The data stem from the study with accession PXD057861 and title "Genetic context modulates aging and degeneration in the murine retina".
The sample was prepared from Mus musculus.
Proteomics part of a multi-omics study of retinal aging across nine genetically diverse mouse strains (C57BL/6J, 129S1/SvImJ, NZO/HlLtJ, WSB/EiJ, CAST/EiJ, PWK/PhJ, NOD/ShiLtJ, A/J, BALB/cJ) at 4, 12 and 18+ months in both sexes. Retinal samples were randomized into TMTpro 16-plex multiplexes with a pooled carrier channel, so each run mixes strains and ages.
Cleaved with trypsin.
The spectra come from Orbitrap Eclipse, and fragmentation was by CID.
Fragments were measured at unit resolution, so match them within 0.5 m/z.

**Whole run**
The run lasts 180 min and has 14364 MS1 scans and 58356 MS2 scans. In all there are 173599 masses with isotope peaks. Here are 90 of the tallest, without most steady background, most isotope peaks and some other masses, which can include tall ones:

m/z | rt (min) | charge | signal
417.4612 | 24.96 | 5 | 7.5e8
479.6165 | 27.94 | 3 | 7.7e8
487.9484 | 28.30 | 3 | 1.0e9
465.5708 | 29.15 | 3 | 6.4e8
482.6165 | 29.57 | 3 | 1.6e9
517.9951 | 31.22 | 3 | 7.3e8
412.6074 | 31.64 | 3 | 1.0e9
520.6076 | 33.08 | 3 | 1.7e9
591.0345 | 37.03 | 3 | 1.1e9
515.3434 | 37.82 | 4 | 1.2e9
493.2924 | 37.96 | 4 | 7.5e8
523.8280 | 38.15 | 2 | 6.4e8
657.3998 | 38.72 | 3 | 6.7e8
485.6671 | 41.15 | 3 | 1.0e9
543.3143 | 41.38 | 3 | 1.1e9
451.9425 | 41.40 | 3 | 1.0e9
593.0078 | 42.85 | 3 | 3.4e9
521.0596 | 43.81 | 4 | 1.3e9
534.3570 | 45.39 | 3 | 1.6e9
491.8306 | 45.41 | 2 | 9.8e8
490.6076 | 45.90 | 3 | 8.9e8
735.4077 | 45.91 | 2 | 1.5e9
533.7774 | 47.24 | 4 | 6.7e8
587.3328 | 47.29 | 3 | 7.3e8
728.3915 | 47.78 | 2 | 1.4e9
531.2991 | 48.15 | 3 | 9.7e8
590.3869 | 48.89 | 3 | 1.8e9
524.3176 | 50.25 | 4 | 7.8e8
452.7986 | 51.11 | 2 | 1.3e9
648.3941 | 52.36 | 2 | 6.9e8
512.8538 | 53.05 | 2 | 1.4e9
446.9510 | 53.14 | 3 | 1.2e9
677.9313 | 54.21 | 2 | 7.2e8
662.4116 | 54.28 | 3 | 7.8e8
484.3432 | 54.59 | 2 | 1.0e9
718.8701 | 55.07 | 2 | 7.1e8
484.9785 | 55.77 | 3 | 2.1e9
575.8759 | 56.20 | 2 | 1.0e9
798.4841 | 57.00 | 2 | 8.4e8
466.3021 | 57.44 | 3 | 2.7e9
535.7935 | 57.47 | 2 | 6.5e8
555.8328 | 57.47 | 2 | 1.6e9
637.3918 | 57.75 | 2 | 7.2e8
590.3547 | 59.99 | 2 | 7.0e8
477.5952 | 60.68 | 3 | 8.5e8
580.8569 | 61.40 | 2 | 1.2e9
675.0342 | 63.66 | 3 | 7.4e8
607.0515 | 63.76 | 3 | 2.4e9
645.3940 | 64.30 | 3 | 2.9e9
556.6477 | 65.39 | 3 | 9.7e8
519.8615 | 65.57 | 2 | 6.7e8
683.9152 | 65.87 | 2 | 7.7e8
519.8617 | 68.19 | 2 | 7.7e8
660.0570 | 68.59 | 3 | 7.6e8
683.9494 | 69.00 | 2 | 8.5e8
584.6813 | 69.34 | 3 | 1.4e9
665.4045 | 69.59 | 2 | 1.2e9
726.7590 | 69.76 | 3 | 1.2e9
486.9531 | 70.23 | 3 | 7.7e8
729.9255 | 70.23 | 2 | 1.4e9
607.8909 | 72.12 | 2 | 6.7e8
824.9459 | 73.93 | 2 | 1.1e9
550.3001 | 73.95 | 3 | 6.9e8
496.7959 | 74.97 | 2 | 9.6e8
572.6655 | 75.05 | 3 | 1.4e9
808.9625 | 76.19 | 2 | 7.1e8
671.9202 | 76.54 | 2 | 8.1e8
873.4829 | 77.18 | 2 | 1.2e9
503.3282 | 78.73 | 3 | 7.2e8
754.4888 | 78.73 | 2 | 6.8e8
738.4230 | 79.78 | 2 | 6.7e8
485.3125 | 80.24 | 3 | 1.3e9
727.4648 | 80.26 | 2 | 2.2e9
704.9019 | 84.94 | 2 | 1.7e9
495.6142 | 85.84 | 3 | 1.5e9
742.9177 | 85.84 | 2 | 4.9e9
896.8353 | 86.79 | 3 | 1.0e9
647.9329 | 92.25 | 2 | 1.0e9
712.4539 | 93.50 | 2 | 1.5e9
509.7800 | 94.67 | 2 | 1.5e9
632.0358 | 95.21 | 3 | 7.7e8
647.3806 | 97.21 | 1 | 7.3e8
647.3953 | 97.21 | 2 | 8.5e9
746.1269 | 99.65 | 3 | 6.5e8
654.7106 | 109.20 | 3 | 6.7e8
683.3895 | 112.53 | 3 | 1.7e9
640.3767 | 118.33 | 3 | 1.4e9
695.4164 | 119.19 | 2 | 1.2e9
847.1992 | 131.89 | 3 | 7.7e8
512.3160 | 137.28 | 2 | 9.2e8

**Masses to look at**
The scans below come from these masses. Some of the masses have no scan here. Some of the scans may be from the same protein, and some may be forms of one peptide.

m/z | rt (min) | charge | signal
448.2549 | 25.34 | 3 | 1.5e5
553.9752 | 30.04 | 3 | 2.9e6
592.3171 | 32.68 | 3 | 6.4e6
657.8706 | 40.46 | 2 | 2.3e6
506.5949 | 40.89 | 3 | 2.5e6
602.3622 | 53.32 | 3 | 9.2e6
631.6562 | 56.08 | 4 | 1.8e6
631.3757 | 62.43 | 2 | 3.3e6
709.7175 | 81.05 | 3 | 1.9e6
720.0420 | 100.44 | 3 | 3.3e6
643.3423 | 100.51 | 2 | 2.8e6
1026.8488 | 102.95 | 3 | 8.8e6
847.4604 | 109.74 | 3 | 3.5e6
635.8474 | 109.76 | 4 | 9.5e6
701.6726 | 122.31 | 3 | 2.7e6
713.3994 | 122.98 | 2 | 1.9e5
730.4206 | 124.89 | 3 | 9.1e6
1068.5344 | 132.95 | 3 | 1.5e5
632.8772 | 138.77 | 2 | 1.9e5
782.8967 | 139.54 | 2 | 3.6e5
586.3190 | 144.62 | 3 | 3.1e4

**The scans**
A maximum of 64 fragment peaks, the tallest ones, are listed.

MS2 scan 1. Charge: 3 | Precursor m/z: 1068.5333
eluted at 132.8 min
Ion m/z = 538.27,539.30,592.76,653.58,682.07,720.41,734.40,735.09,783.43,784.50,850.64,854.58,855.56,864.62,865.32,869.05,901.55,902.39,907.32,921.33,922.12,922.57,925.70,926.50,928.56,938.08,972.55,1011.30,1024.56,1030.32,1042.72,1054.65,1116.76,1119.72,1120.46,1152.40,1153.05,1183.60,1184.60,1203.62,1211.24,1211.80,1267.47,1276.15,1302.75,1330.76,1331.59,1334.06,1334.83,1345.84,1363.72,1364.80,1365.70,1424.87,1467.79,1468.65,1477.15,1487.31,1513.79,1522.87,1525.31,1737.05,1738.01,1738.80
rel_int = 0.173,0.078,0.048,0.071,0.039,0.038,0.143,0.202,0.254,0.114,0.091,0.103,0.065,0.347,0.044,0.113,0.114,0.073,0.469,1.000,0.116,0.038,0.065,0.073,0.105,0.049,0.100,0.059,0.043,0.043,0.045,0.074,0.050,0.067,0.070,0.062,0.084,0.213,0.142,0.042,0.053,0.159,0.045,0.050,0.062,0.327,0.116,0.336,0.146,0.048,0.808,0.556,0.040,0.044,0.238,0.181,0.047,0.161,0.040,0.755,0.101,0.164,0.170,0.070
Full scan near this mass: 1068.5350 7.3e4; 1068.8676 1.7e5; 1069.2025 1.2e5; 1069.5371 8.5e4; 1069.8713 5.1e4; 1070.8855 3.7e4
Peptide matches:
- [TMTpro]-AYEDAAEEFHPYIPFFATFDSK[TMTpro], secure, 99%
From: Calsequestrin-1 (Casq1, O09165)
Marked peaks: 538.27 y2 | 653.58 y3 | 901.55 y5 | 972.55 y6 | 1119.72 y7 | 1363.72 y9 | 1737.05 y12 | 869.05 y12^2 | 1011.30 y14^2 | 1211.24 y18^2 | 854.58 b5 | 925.70 b6 | 1054.65 b7 | 1183.60 b8 | 1330.76 b9 | 1467.79 b10 | 734.40 b10^2 | 864.62 b12^2 | 921.33 b13^2 | 1116.76 b16^2 | 1152.40 b17^2 | 1276.15 b19^2 | 1334.06 b20^2 | 1345.84 y9-H2O | 928.56 y13-H2O^2 | 1302.75 a9 | 855.56 b5 isotope | 902.39 y5 isotope | 1184.60 b8 isotope | 1331.59 b9 isotope | 1364.80 y9 isotope | 1468.65 b10 isotope | 1738.01 y12 isotope

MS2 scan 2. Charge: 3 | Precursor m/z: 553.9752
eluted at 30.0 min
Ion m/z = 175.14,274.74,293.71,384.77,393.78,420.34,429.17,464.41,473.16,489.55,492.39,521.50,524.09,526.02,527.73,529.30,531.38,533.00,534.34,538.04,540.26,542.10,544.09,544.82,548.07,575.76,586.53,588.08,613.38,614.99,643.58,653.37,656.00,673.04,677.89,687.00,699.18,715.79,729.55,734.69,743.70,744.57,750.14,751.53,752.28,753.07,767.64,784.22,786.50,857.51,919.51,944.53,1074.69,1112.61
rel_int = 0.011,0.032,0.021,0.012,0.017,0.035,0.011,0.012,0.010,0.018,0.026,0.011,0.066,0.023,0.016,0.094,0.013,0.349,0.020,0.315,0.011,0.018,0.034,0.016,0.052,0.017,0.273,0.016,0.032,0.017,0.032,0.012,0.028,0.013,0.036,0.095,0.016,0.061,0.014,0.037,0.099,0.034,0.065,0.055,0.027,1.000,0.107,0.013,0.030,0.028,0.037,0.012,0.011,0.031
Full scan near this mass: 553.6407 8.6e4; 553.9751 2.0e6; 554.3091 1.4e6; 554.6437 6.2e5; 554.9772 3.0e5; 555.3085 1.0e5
Peptide matches:
- [TMTpro]-SRPASAAEPGGSLR, secure, 99%
From: Phospholipid transfer protein C2CD2L (C2cd2l, Q80X80)
Marked peaks: 293.71 y6^2 | 1112.61 y12 | 274.74 b2^2 | 1074.69 b8 | 538.04 b8^2 | 643.58 b11^2 | 687.00 b12^2 | 743.70 b13^2 | 420.34 y9-H2O^2 | 677.89 b12-H2O^2 | 734.69 b13-H2O^2 | 586.53 y6 or b9^2

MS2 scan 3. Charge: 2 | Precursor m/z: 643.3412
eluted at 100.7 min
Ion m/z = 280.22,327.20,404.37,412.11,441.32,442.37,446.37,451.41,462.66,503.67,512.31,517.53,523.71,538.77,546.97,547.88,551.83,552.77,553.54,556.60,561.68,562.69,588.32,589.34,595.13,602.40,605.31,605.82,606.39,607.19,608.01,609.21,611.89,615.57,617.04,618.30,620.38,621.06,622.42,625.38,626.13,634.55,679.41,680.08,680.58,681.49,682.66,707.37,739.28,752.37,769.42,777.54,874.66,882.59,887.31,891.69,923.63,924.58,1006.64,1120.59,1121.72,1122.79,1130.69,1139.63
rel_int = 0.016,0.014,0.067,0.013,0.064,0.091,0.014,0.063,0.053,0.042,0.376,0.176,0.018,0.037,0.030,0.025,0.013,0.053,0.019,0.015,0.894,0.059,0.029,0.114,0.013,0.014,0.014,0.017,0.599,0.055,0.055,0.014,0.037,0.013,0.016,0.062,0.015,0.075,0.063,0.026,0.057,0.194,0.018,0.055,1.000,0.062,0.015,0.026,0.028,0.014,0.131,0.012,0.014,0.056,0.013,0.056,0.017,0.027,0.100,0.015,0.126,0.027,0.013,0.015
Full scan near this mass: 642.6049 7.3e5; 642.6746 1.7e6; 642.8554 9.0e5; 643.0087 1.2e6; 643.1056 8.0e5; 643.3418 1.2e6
Peptide matches:
- [TMTpro]-VLYPNDNF, secure, 99%
From: Glycogen phosphorylase, muscle form (Pygm, Q9WUB3) (or a close relative)
Marked peaks: 606.39 y5 | 769.42 y6 | 882.59 y7 | 404.37 b1 | 517.53 b2 | 680.58 b3 | 891.69 b5 | 1006.64 b6 | 588.32 y5-H2O | 589.34 y5-NH3 | 634.55 p-H2O^2 | 607.19 y5 isotope | 681.49 b3 isotope

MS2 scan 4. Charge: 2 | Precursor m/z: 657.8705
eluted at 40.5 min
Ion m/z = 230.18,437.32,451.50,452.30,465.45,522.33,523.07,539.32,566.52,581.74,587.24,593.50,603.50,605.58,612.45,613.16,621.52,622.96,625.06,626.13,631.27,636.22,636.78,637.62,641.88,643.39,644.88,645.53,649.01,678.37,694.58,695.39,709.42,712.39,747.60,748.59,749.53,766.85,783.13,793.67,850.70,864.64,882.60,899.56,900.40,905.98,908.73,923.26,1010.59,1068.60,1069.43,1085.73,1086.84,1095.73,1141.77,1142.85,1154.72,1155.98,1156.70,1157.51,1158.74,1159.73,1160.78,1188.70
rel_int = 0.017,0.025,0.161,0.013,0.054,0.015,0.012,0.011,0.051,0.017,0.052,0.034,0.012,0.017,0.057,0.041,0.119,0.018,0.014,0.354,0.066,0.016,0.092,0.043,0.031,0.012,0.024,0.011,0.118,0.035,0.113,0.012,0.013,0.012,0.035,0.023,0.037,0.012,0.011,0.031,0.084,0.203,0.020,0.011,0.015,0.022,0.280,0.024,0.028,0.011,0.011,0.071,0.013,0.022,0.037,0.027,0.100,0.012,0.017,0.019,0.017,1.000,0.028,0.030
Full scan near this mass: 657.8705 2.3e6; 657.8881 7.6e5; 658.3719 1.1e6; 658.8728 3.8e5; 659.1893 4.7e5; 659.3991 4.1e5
Peptide matches:
- [TMTpro]-C[Carbamidomethyl]GGVDAK[TMTpro], favoured, 75%
- [TMTpro]-C[Carbamidomethyl]GGVADK[TMTpro], outside chance, 5%
From: Vesicle-associated membrane protein 4 (Vamp4, A0A0A6YY66), if the peptide is right
Marked peaks for the leading candidate: 451.50 y1 | 850.70 y6 | 465.45 b1 | 864.64 b6 | 437.32 a1 | 649.01 p-H2O^2 | 452.30 y1 isotope

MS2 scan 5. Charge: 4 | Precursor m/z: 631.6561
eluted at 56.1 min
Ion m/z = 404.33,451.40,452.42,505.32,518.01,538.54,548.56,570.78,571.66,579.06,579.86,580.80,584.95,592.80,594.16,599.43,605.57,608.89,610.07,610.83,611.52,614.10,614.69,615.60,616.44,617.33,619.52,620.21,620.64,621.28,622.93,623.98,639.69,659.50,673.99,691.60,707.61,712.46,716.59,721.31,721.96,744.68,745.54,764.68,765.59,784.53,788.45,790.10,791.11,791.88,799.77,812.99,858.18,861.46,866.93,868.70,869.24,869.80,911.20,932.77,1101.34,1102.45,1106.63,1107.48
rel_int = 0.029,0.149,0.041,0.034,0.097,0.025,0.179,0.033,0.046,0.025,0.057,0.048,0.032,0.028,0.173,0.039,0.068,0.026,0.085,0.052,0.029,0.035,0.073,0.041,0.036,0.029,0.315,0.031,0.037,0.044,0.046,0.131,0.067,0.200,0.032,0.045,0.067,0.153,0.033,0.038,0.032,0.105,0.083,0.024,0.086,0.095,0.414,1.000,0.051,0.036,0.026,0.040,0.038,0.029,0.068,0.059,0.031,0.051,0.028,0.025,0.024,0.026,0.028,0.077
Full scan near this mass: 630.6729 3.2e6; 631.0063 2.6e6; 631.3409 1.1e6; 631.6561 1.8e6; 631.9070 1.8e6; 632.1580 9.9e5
Peptide matches:
- [TMTpro]-VTPK[TMTpro]PDTK[TMTpro]PVPK[TMTpro], secure, 98%
From: Protein piccolo (Pclo, Q9QYX7)
Marked peaks: 451.40 y1 | 548.56 y2 | 744.68 y4 | 639.69 y6^2 | 404.33 b1 | 505.32 b2 | 518.01 b4^2 | 623.98 b6^2 | 594.16 b8^3 | 452.42 y1 isotope

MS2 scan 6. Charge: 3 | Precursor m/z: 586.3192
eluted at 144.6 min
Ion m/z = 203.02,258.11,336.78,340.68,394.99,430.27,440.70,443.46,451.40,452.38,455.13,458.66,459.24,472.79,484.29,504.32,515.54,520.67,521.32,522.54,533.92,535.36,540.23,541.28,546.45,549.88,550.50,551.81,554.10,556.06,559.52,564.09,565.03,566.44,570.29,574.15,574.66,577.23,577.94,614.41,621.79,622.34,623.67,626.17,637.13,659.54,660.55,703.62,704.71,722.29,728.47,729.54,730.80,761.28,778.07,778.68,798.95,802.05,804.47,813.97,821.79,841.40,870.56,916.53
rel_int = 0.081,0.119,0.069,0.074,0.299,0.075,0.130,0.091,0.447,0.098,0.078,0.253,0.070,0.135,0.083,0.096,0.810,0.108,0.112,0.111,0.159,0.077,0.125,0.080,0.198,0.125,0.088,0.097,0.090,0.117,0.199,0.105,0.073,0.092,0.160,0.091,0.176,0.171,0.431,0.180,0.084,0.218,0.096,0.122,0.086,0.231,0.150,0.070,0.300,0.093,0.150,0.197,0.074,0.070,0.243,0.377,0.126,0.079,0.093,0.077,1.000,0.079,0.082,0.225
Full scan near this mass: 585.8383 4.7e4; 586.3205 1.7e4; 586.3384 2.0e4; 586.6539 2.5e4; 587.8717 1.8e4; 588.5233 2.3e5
Peptide matches:
- [TMTpro]-QIIEQLSSGFFSP, favoured, 80%
From: Glycogen phosphorylase, muscle form (Pygm, Q9WUB3), if the peptide is right
Marked peaks: 203.02 y2 | 728.47 y7 | 841.40 y8 | 546.45 b2 | 659.54 b3 | 916.53 b5 | 515.54 b6^2 | 704.71 b10^2 | 778.07 b11^2 | 821.79 b12^2

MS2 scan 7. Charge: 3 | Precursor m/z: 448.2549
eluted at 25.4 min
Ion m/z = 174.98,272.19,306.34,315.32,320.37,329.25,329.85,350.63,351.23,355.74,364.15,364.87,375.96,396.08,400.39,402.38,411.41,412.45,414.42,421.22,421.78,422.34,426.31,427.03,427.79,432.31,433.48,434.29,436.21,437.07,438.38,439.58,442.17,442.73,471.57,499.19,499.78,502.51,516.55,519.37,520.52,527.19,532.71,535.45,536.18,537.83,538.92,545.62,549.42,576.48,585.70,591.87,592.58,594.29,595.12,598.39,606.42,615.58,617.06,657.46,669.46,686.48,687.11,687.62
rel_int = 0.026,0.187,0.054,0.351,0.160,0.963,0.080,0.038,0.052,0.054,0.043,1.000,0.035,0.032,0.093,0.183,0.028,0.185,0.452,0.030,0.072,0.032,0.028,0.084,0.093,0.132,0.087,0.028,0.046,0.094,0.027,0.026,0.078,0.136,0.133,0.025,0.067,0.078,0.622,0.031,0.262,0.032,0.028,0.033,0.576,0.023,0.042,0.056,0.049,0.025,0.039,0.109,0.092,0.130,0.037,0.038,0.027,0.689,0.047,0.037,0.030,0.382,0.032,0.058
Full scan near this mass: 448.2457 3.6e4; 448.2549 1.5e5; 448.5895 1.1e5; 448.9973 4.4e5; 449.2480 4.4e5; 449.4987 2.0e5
Peptide matches:
- [TMTpro]-AGSHAVNGVAR, secure, 99%
From: Glycogen phosphorylase, muscle form (Pygm, Q9WUB3)
Marked peaks: 402.38 y4 | 516.55 y5 | 615.58 y6 | 686.48 y7 | 412.45 y8^2 | 520.52 b3 | 657.46 b4 | 329.25 b4^2 | 364.87 b5^2 | 414.42 b6^2 | 471.57 b7^2 | 502.51 b3-H2O | 442.73 p-H2O^3

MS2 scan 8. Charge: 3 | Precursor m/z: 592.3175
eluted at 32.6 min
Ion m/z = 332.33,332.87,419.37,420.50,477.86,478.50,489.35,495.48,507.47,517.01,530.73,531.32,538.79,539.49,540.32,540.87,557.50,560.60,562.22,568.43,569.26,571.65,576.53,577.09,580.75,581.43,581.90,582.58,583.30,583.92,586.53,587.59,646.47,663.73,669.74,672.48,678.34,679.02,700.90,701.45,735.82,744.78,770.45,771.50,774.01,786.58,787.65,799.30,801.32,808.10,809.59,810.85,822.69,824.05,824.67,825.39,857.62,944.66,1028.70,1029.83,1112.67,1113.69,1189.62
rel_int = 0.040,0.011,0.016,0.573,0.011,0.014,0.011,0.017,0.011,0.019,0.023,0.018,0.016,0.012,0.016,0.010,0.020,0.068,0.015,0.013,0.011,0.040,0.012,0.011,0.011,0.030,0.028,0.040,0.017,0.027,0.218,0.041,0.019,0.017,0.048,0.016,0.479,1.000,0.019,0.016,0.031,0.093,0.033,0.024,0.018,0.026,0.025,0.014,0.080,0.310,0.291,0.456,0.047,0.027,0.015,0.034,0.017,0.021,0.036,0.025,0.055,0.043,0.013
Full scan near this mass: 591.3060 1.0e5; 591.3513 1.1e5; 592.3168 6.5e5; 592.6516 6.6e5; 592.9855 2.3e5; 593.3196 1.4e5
Compared with scan 2, the neutral mass is about 115.03 Da heavier. Shared peaks include scan 2's y12. Shifted by that mass, divided by the ion's charge: that scan's b2^2 to 332.33 (b3^2 here), b12^2 to 744.78 (b13^2 here), b13^2 to 801.32 (b14^2 here).
Peptide matches:
- [TMTpro]-DSRPASAAEPGGSLR, secure, 99%
From: Phospholipid transfer protein C2CD2L (C2cd2l, Q80X80)
Marked peaks: 586.53 y6 | 786.58 y8 | 944.66 y10 | 1112.67 y12 | 678.34 y14^2 | 420.50 b1 | 332.33 b3^2 | 744.78 b13^2 | 801.32 b14^2 | 587.59 y6 isotope | 1113.69 y12 isotope

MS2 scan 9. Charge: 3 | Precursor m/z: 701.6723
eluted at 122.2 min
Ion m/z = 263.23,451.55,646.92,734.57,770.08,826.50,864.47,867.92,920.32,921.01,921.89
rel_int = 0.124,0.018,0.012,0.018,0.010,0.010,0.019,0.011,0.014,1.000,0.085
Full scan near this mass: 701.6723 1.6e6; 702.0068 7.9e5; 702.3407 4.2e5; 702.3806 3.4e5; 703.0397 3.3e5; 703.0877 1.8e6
Peptide matches:
- [TMTpro]-AYEDAAEEFHPYIPF, probable, 90%
From: Calsequestrin-1 (Casq1, O09165)
Marked peaks: 263.23 y2 | 921.01 b13^2

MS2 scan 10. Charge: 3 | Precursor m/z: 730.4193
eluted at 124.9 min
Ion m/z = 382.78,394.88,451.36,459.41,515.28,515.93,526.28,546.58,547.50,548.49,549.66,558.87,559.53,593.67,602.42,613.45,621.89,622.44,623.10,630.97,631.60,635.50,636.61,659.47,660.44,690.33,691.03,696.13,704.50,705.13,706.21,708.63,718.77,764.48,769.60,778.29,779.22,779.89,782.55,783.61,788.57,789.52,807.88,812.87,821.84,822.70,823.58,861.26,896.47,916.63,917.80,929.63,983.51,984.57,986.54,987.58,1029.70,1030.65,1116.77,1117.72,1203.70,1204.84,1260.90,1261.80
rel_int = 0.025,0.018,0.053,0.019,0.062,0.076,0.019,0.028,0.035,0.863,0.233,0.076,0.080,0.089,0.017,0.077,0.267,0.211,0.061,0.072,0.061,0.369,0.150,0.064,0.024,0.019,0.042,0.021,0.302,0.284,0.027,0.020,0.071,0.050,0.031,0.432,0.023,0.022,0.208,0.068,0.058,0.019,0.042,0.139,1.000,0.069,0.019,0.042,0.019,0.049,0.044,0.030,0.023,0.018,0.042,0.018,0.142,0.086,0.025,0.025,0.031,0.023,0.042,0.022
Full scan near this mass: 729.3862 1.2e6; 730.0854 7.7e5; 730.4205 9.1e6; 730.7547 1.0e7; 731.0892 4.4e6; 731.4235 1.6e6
Peptide matches:
- [TMTpro]-QIIEQLSSGFFSPK[TMTpro], secure, 99%
From: Glycogen phosphorylase, muscle form (Pygm, Q9WUB3)
Marked peaks: 451.36 y1 | 548.49 y2 | 635.50 y3 | 782.55 y4 | 929.63 y5 | 986.54 y6 | 659.47 b3 | 788.57 b4 | 916.63 b5 | 1029.70 b6 | 1116.77 b7 | 558.87 b7^2 | 1203.70 b8 | 1260.90 b9 | 630.97 b9^2 | 704.50 b10^2 | 778.29 b11^2 | 821.84 b12^2 | 764.48 y4-H2O | 593.67 b8-H2O^2 | 621.89 b9-H2O^2 | 631.60 a3 | 549.66 y2 isotope | 636.61 y3 isotope | 660.44 b3 isotope | 783.61 y4 isotope | 789.52 b4 isotope | 987.58 y6 isotope | 1030.65 b6 isotope | 1204.84 b8 isotope | 1261.80 b9 isotope

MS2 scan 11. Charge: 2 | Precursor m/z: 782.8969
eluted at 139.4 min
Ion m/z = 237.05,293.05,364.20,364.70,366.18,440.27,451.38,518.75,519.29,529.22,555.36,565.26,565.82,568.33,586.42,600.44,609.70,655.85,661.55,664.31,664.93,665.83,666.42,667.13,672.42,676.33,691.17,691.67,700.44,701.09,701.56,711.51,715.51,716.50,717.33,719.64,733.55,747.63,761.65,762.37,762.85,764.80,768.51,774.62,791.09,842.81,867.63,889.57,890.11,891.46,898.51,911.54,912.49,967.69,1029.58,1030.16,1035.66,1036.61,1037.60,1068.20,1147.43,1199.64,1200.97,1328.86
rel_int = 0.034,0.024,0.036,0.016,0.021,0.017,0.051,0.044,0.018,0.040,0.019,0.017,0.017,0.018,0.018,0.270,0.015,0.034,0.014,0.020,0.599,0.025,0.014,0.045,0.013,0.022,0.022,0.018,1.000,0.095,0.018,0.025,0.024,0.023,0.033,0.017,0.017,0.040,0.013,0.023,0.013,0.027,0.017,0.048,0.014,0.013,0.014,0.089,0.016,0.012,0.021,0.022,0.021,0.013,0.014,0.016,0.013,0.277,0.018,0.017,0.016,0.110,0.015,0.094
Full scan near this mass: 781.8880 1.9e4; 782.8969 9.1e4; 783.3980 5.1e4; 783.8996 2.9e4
Peptide matches:
- [TMTpro]-LNEIDFYEAF, secure, 99%
From: Calsequestrin-1 (Casq1, O09165)
Marked peaks: 237.05 y2 | 366.18 y3 | 529.22 y4 | 676.33 y5 | 889.57 b5 | 1036.61 b6 | 1199.64 b7 | 1328.86 b8 | 1037.60 b6 isotope

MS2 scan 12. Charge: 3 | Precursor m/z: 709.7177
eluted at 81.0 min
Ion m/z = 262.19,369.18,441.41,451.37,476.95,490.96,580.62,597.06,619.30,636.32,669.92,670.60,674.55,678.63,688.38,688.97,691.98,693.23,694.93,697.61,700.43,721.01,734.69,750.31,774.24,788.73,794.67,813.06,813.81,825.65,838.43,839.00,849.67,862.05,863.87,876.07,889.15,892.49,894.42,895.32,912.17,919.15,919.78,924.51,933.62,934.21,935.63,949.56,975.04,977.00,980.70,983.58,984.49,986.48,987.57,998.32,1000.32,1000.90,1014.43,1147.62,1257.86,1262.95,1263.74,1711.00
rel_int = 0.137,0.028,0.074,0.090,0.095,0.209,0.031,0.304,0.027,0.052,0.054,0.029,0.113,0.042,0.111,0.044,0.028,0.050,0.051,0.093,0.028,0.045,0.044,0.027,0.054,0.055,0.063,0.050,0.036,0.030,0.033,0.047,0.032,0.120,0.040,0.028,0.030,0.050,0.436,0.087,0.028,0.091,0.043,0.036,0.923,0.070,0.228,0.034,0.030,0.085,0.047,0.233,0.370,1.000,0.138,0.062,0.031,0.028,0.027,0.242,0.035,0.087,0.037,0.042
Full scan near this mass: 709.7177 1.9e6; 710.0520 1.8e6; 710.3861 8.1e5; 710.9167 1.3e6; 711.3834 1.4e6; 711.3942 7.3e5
Peptide matches:
- [TMTpro]-K[TMTpro]GSVPDFTFYDSR, secure, 99%
From: Isoform 2 of C-terminal-binding protein 2 (Ctbp2, P56546-2) (or a close relative)
Marked peaks: 262.19 y2 | 935.63 y7 | 1147.62 y9 | 441.41 b3^2 | 980.70 b4 | 490.96 b4^2 | 597.06 b6^2 | 670.60 b7^2 | 721.01 b8^2 | 876.07 b10^2 | 933.62 b11^2 | 977.00 b12^2

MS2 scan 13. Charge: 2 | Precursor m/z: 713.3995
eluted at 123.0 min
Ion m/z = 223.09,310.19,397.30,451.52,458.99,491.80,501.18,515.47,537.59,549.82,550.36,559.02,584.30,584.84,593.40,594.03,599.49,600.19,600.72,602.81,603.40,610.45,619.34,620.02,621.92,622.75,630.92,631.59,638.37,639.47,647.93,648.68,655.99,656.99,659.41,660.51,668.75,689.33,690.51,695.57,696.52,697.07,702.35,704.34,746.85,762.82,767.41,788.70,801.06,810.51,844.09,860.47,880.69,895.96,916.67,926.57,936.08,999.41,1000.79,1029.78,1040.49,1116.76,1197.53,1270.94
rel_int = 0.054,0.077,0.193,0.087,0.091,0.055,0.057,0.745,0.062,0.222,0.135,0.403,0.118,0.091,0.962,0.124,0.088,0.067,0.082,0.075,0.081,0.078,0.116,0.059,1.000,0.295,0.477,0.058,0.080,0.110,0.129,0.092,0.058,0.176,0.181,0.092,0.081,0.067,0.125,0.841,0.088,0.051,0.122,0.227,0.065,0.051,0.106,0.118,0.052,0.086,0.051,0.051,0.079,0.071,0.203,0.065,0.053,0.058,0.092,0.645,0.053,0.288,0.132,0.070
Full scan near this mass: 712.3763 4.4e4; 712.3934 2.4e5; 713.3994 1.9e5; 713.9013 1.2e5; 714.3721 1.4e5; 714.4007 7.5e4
Compared with scan 10, the neutral mass is about 763.45 Da lighter. The peaks in common include that scan's b3, b4, b5, b6 and b7. Shifted by that mass: that scan's y6 to 223.09 (y2 here).
Peptide matches:
- [TMTpro]-QIIEQLSSGF, secure, 99%
From: Glycogen phosphorylase, muscle form (Pygm, Q9WUB3)
Marked peaks: 223.09 y2 | 310.19 y3 | 397.30 y4 | 638.37 y6 | 767.41 y7 | 880.69 y8 | 659.41 b3 | 788.70 b4 | 916.67 b5 | 1029.78 b6 | 1116.76 b7 | 631.59 a3 | 704.34 p-H2O^2 | 660.51 b3 isotope

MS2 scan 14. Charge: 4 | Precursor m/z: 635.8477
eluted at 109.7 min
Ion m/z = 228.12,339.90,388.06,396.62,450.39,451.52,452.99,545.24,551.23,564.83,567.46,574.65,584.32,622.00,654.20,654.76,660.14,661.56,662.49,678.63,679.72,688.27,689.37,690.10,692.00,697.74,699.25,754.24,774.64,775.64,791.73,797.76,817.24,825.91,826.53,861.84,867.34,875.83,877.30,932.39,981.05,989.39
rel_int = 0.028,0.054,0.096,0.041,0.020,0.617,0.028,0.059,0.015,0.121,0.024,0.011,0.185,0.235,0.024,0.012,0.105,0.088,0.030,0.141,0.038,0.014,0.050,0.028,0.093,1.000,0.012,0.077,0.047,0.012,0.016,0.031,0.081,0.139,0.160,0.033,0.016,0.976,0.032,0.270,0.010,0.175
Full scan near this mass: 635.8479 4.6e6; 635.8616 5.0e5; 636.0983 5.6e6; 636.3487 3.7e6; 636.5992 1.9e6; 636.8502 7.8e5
Peptide matches:
- [TMTpro]-GNDLYHEMIESGVINLK[TMTpro], secure, 99%
From: ATP synthase F(1) complex catalytic subunit beta, mitochondrial (Atp5f1b, P56480)
Marked peaks: 451.52 y1 | 564.83 y2 | 678.63 y3 | 339.90 y3^2 | 396.62 y4^2 | 567.46 b7^2 | 754.24 b10^2 | 797.76 b11^2 | 825.91 b12^2 | 875.83 b13^2 | 932.39 b14^2 | 989.39 b15^2 | 661.56 y3-NH3 | 774.64 y4-NH3 | 817.24 b12-H2O^2 | 662.49 y3-NH3 isotope | 679.72 y3 isotope | 775.64 y4-NH3 isotope

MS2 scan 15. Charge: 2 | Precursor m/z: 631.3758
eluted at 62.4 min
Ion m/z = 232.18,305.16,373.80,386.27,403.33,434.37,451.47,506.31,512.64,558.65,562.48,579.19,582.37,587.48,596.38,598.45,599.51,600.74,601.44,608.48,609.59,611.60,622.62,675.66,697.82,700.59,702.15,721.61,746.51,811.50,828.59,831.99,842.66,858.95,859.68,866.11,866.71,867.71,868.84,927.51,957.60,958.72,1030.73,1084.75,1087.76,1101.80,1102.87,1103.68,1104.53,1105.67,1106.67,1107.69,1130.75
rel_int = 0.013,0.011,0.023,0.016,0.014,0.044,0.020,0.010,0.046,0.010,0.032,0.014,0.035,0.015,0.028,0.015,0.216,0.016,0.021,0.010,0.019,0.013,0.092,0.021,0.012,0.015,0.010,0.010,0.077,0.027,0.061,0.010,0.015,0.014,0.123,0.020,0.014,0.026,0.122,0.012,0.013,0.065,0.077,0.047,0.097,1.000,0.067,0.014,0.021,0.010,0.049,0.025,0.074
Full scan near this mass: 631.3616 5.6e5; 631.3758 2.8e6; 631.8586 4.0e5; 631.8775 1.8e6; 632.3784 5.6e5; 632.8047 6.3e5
Peptide matches:
- [TMTpro]-EQLAIVER, secure, 99%
From: Myosin-8 (Myh8, P13542) (or a close relative)
Marked peaks: 828.59 y7 | 434.37 b1 | 562.48 b2 | 675.66 b3 | 746.51 b4 | 859.68 b5 | 958.72 b6 | 1087.76 b7 | 811.50 y7-NH3 | 622.62 p-H2O^2

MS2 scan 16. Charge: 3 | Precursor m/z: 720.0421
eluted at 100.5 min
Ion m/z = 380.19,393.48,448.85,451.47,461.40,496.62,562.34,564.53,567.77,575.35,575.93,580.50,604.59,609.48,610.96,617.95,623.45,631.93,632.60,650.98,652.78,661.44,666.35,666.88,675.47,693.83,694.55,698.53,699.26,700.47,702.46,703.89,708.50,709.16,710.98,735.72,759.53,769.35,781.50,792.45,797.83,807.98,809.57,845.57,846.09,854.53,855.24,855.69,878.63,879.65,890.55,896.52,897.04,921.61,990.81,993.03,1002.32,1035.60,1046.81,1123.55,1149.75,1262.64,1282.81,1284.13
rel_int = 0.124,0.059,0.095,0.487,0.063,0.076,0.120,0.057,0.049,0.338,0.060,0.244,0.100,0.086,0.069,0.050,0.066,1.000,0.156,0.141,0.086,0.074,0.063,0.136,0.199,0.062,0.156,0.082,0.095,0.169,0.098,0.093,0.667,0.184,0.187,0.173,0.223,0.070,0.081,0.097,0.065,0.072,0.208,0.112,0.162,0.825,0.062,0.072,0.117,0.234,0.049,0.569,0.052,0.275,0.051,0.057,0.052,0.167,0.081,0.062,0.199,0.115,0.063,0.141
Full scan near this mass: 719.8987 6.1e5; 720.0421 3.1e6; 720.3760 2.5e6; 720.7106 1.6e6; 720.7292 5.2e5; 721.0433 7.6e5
Peptide matches:
- [TMTpro]-LGEMWNNLSDNEK[TMTpro], secure, 99%
From: High mobility group protein B3 (Hmgb3, O54879)
Marked peaks: 451.47 y1 | 580.50 y2 | 694.55 y3 | 809.57 y4 | 896.52 y5 | 448.85 y5^2 | 562.34 y7^2 | 604.59 b3 | 921.61 b5 | 1035.60 b6 | 1149.75 b7 | 575.35 b7^2 | 1262.64 b8 | 631.93 b8^2 | 675.47 b9^2 | 854.53 b12^2 | 878.63 y5-H2O | 879.65 y5-NH3 | 845.57 b12-H2O^2

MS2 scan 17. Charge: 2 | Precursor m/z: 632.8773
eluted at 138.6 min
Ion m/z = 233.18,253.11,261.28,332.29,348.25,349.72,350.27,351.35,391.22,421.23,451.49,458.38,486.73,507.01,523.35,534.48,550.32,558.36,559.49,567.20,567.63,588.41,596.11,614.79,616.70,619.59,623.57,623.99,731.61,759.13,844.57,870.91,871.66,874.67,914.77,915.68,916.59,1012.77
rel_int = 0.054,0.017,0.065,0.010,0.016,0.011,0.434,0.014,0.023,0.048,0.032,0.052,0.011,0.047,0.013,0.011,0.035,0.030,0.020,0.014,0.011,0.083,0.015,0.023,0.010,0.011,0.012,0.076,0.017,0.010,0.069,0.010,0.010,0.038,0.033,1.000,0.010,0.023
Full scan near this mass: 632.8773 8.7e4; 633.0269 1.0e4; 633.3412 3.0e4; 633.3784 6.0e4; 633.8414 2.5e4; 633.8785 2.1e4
Peptide matches:
- [TMTpro]-VVDLLAPYA, secure, 99%
From: ATP synthase F(1) complex catalytic subunit beta, mitochondrial (Atp5f1b, P56480)
Marked peaks: 350.27 y3 | 421.23 y4 | 844.57 b5 | 915.68 b6 | 1012.77 b7 | 588.41 b8^2 | 623.99 p-H2O^2 | 351.35 y3 isotope | 916.59 b6 isotope

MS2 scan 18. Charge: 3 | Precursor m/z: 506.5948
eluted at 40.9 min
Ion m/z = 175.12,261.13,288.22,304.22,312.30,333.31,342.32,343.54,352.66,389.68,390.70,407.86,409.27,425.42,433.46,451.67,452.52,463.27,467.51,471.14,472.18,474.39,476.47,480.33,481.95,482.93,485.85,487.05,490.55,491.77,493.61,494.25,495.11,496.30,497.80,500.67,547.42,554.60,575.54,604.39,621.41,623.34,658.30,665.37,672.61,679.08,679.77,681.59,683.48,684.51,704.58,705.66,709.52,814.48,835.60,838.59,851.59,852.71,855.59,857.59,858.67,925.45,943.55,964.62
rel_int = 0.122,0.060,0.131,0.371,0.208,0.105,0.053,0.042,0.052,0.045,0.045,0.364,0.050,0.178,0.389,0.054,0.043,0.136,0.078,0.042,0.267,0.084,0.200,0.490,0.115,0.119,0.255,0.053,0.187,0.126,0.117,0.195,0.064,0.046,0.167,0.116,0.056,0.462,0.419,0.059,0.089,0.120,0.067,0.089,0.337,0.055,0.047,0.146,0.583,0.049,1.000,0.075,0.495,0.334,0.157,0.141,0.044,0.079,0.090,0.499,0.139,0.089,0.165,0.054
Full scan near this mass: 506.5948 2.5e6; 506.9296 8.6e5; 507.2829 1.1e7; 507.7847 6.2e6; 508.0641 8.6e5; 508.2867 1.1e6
Peptide matches:
- [TMTpro]-QAAEMEELHR, secure, 99%
From: Protein piccolo (Pclo, Q9QYX7) (or a close relative)
Marked peaks: 312.30 y2 | 425.42 y3 | 554.60 y4 | 683.48 y5 | 342.32 y5^2 | 814.48 y6 | 407.86 y6^2 | 943.55 y7 | 472.18 y7^2 | 433.46 b1 | 575.54 b3 | 704.58 b4 | 835.60 b5 | 964.62 b6 | 482.93 b6^2 | 672.61 b9^2 | 476.47 a2 | 684.51 y5 isotope | 705.66 b4 isotope

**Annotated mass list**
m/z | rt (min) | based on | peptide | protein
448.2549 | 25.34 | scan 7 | [TMTpro]-AGSHAVNGVAR | Pygm
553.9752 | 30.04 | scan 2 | [TMTpro]-SRPASAAEPGGSLR | C2cd2l
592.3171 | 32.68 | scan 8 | [TMTpro]-DSRPASAAEPGGSLR | C2cd2l
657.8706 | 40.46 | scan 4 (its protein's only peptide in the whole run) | [TMTpro]-C[Carbamidomethyl]GGVDAK[TMTpro] (uncertain) | Vamp4, if the peptide is right (rests on one peptide)
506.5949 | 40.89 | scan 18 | [TMTpro]-QAAEMEELHR | Pclo (or a close relative)
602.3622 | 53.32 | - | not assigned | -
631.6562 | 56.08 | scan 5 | [TMTpro]-VTPK[TMTpro]PDTK[TMTpro]PVPK[TMTpro] | Pclo
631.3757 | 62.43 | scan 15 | [TMTpro]-EQLAIVER | Myh8 (or a close relative)
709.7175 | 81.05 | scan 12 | [TMTpro]-K[TMTpro]GSVPDFTFYDSR | Ctbp2 (or a close relative)
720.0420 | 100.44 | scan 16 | [TMTpro]-LGEMWNNLSDNEK[TMTpro] | Hmgb3
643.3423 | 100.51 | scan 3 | [TMTpro]-VLYPNDNF | Pygm (or a close relative)
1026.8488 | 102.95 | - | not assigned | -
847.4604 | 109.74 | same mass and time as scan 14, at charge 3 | [TMTpro]-GNDLYHEMIESGVINLK[TMTpro] | Atp5f1b
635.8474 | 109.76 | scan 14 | [TMTpro]-GNDLYHEMIESGVINLK[TMTpro] | Atp5f1b
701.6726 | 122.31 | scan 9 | [TMTpro]-AYEDAAEEFHPYIPF | Casq1
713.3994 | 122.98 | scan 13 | [TMTpro]-QIIEQLSSGF | Pygm
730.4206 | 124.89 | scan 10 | [TMTpro]-QIIEQLSSGFFSPK[TMTpro] | Pygm
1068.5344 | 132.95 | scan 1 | [TMTpro]-AYEDAAEEFHPYIPFFATFDSK[TMTpro] | Casq1
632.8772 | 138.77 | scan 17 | [TMTpro]-VVDLLAPYA | Atp5f1b
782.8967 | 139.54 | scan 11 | [TMTpro]-LNEIDFYEAF | Casq1
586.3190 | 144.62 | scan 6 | [TMTpro]-QIIEQLSSGFFSP (uncertain) | Pygm, if the peptide is right

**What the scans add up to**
- Scans 1, 9 and 11: 3 peptides of Calsequestrin-1 (Casq1, O09165). These scans cover residues 196-217 and 226-235 of its 405 residues.
- Scans 2 and 8: 2 peptides of Phospholipid transfer protein C2CD2L (C2cd2l, Q80X80). These scans cover residues 47-61 of its 706 residues.
- Scans 3, 7, 10 and 13: 4 peptides of Glycogen phosphorylase, muscle form (Pygm, Q9WUB3). These scans cover residues 279-286, 448-458 and 741-754 of its 842 residues. 1 of the peptides could also come from a close relative. Scan 6 may belong here too.
- Scans 5 and 18: 2 peptides of Protein piccolo (Pclo, Q9QYX7). These scans cover residues 800-811 and 1779-1788 of its 5068 residues. 1 of the peptides could also come from a close relative.
- Scans 14 and 17: 2 peptides of ATP synthase F(1) complex catalytic subunit beta, mitochondrial (Atp5f1b, P56480). These scans cover residues 189-197 and 243-259 of its 529 residues.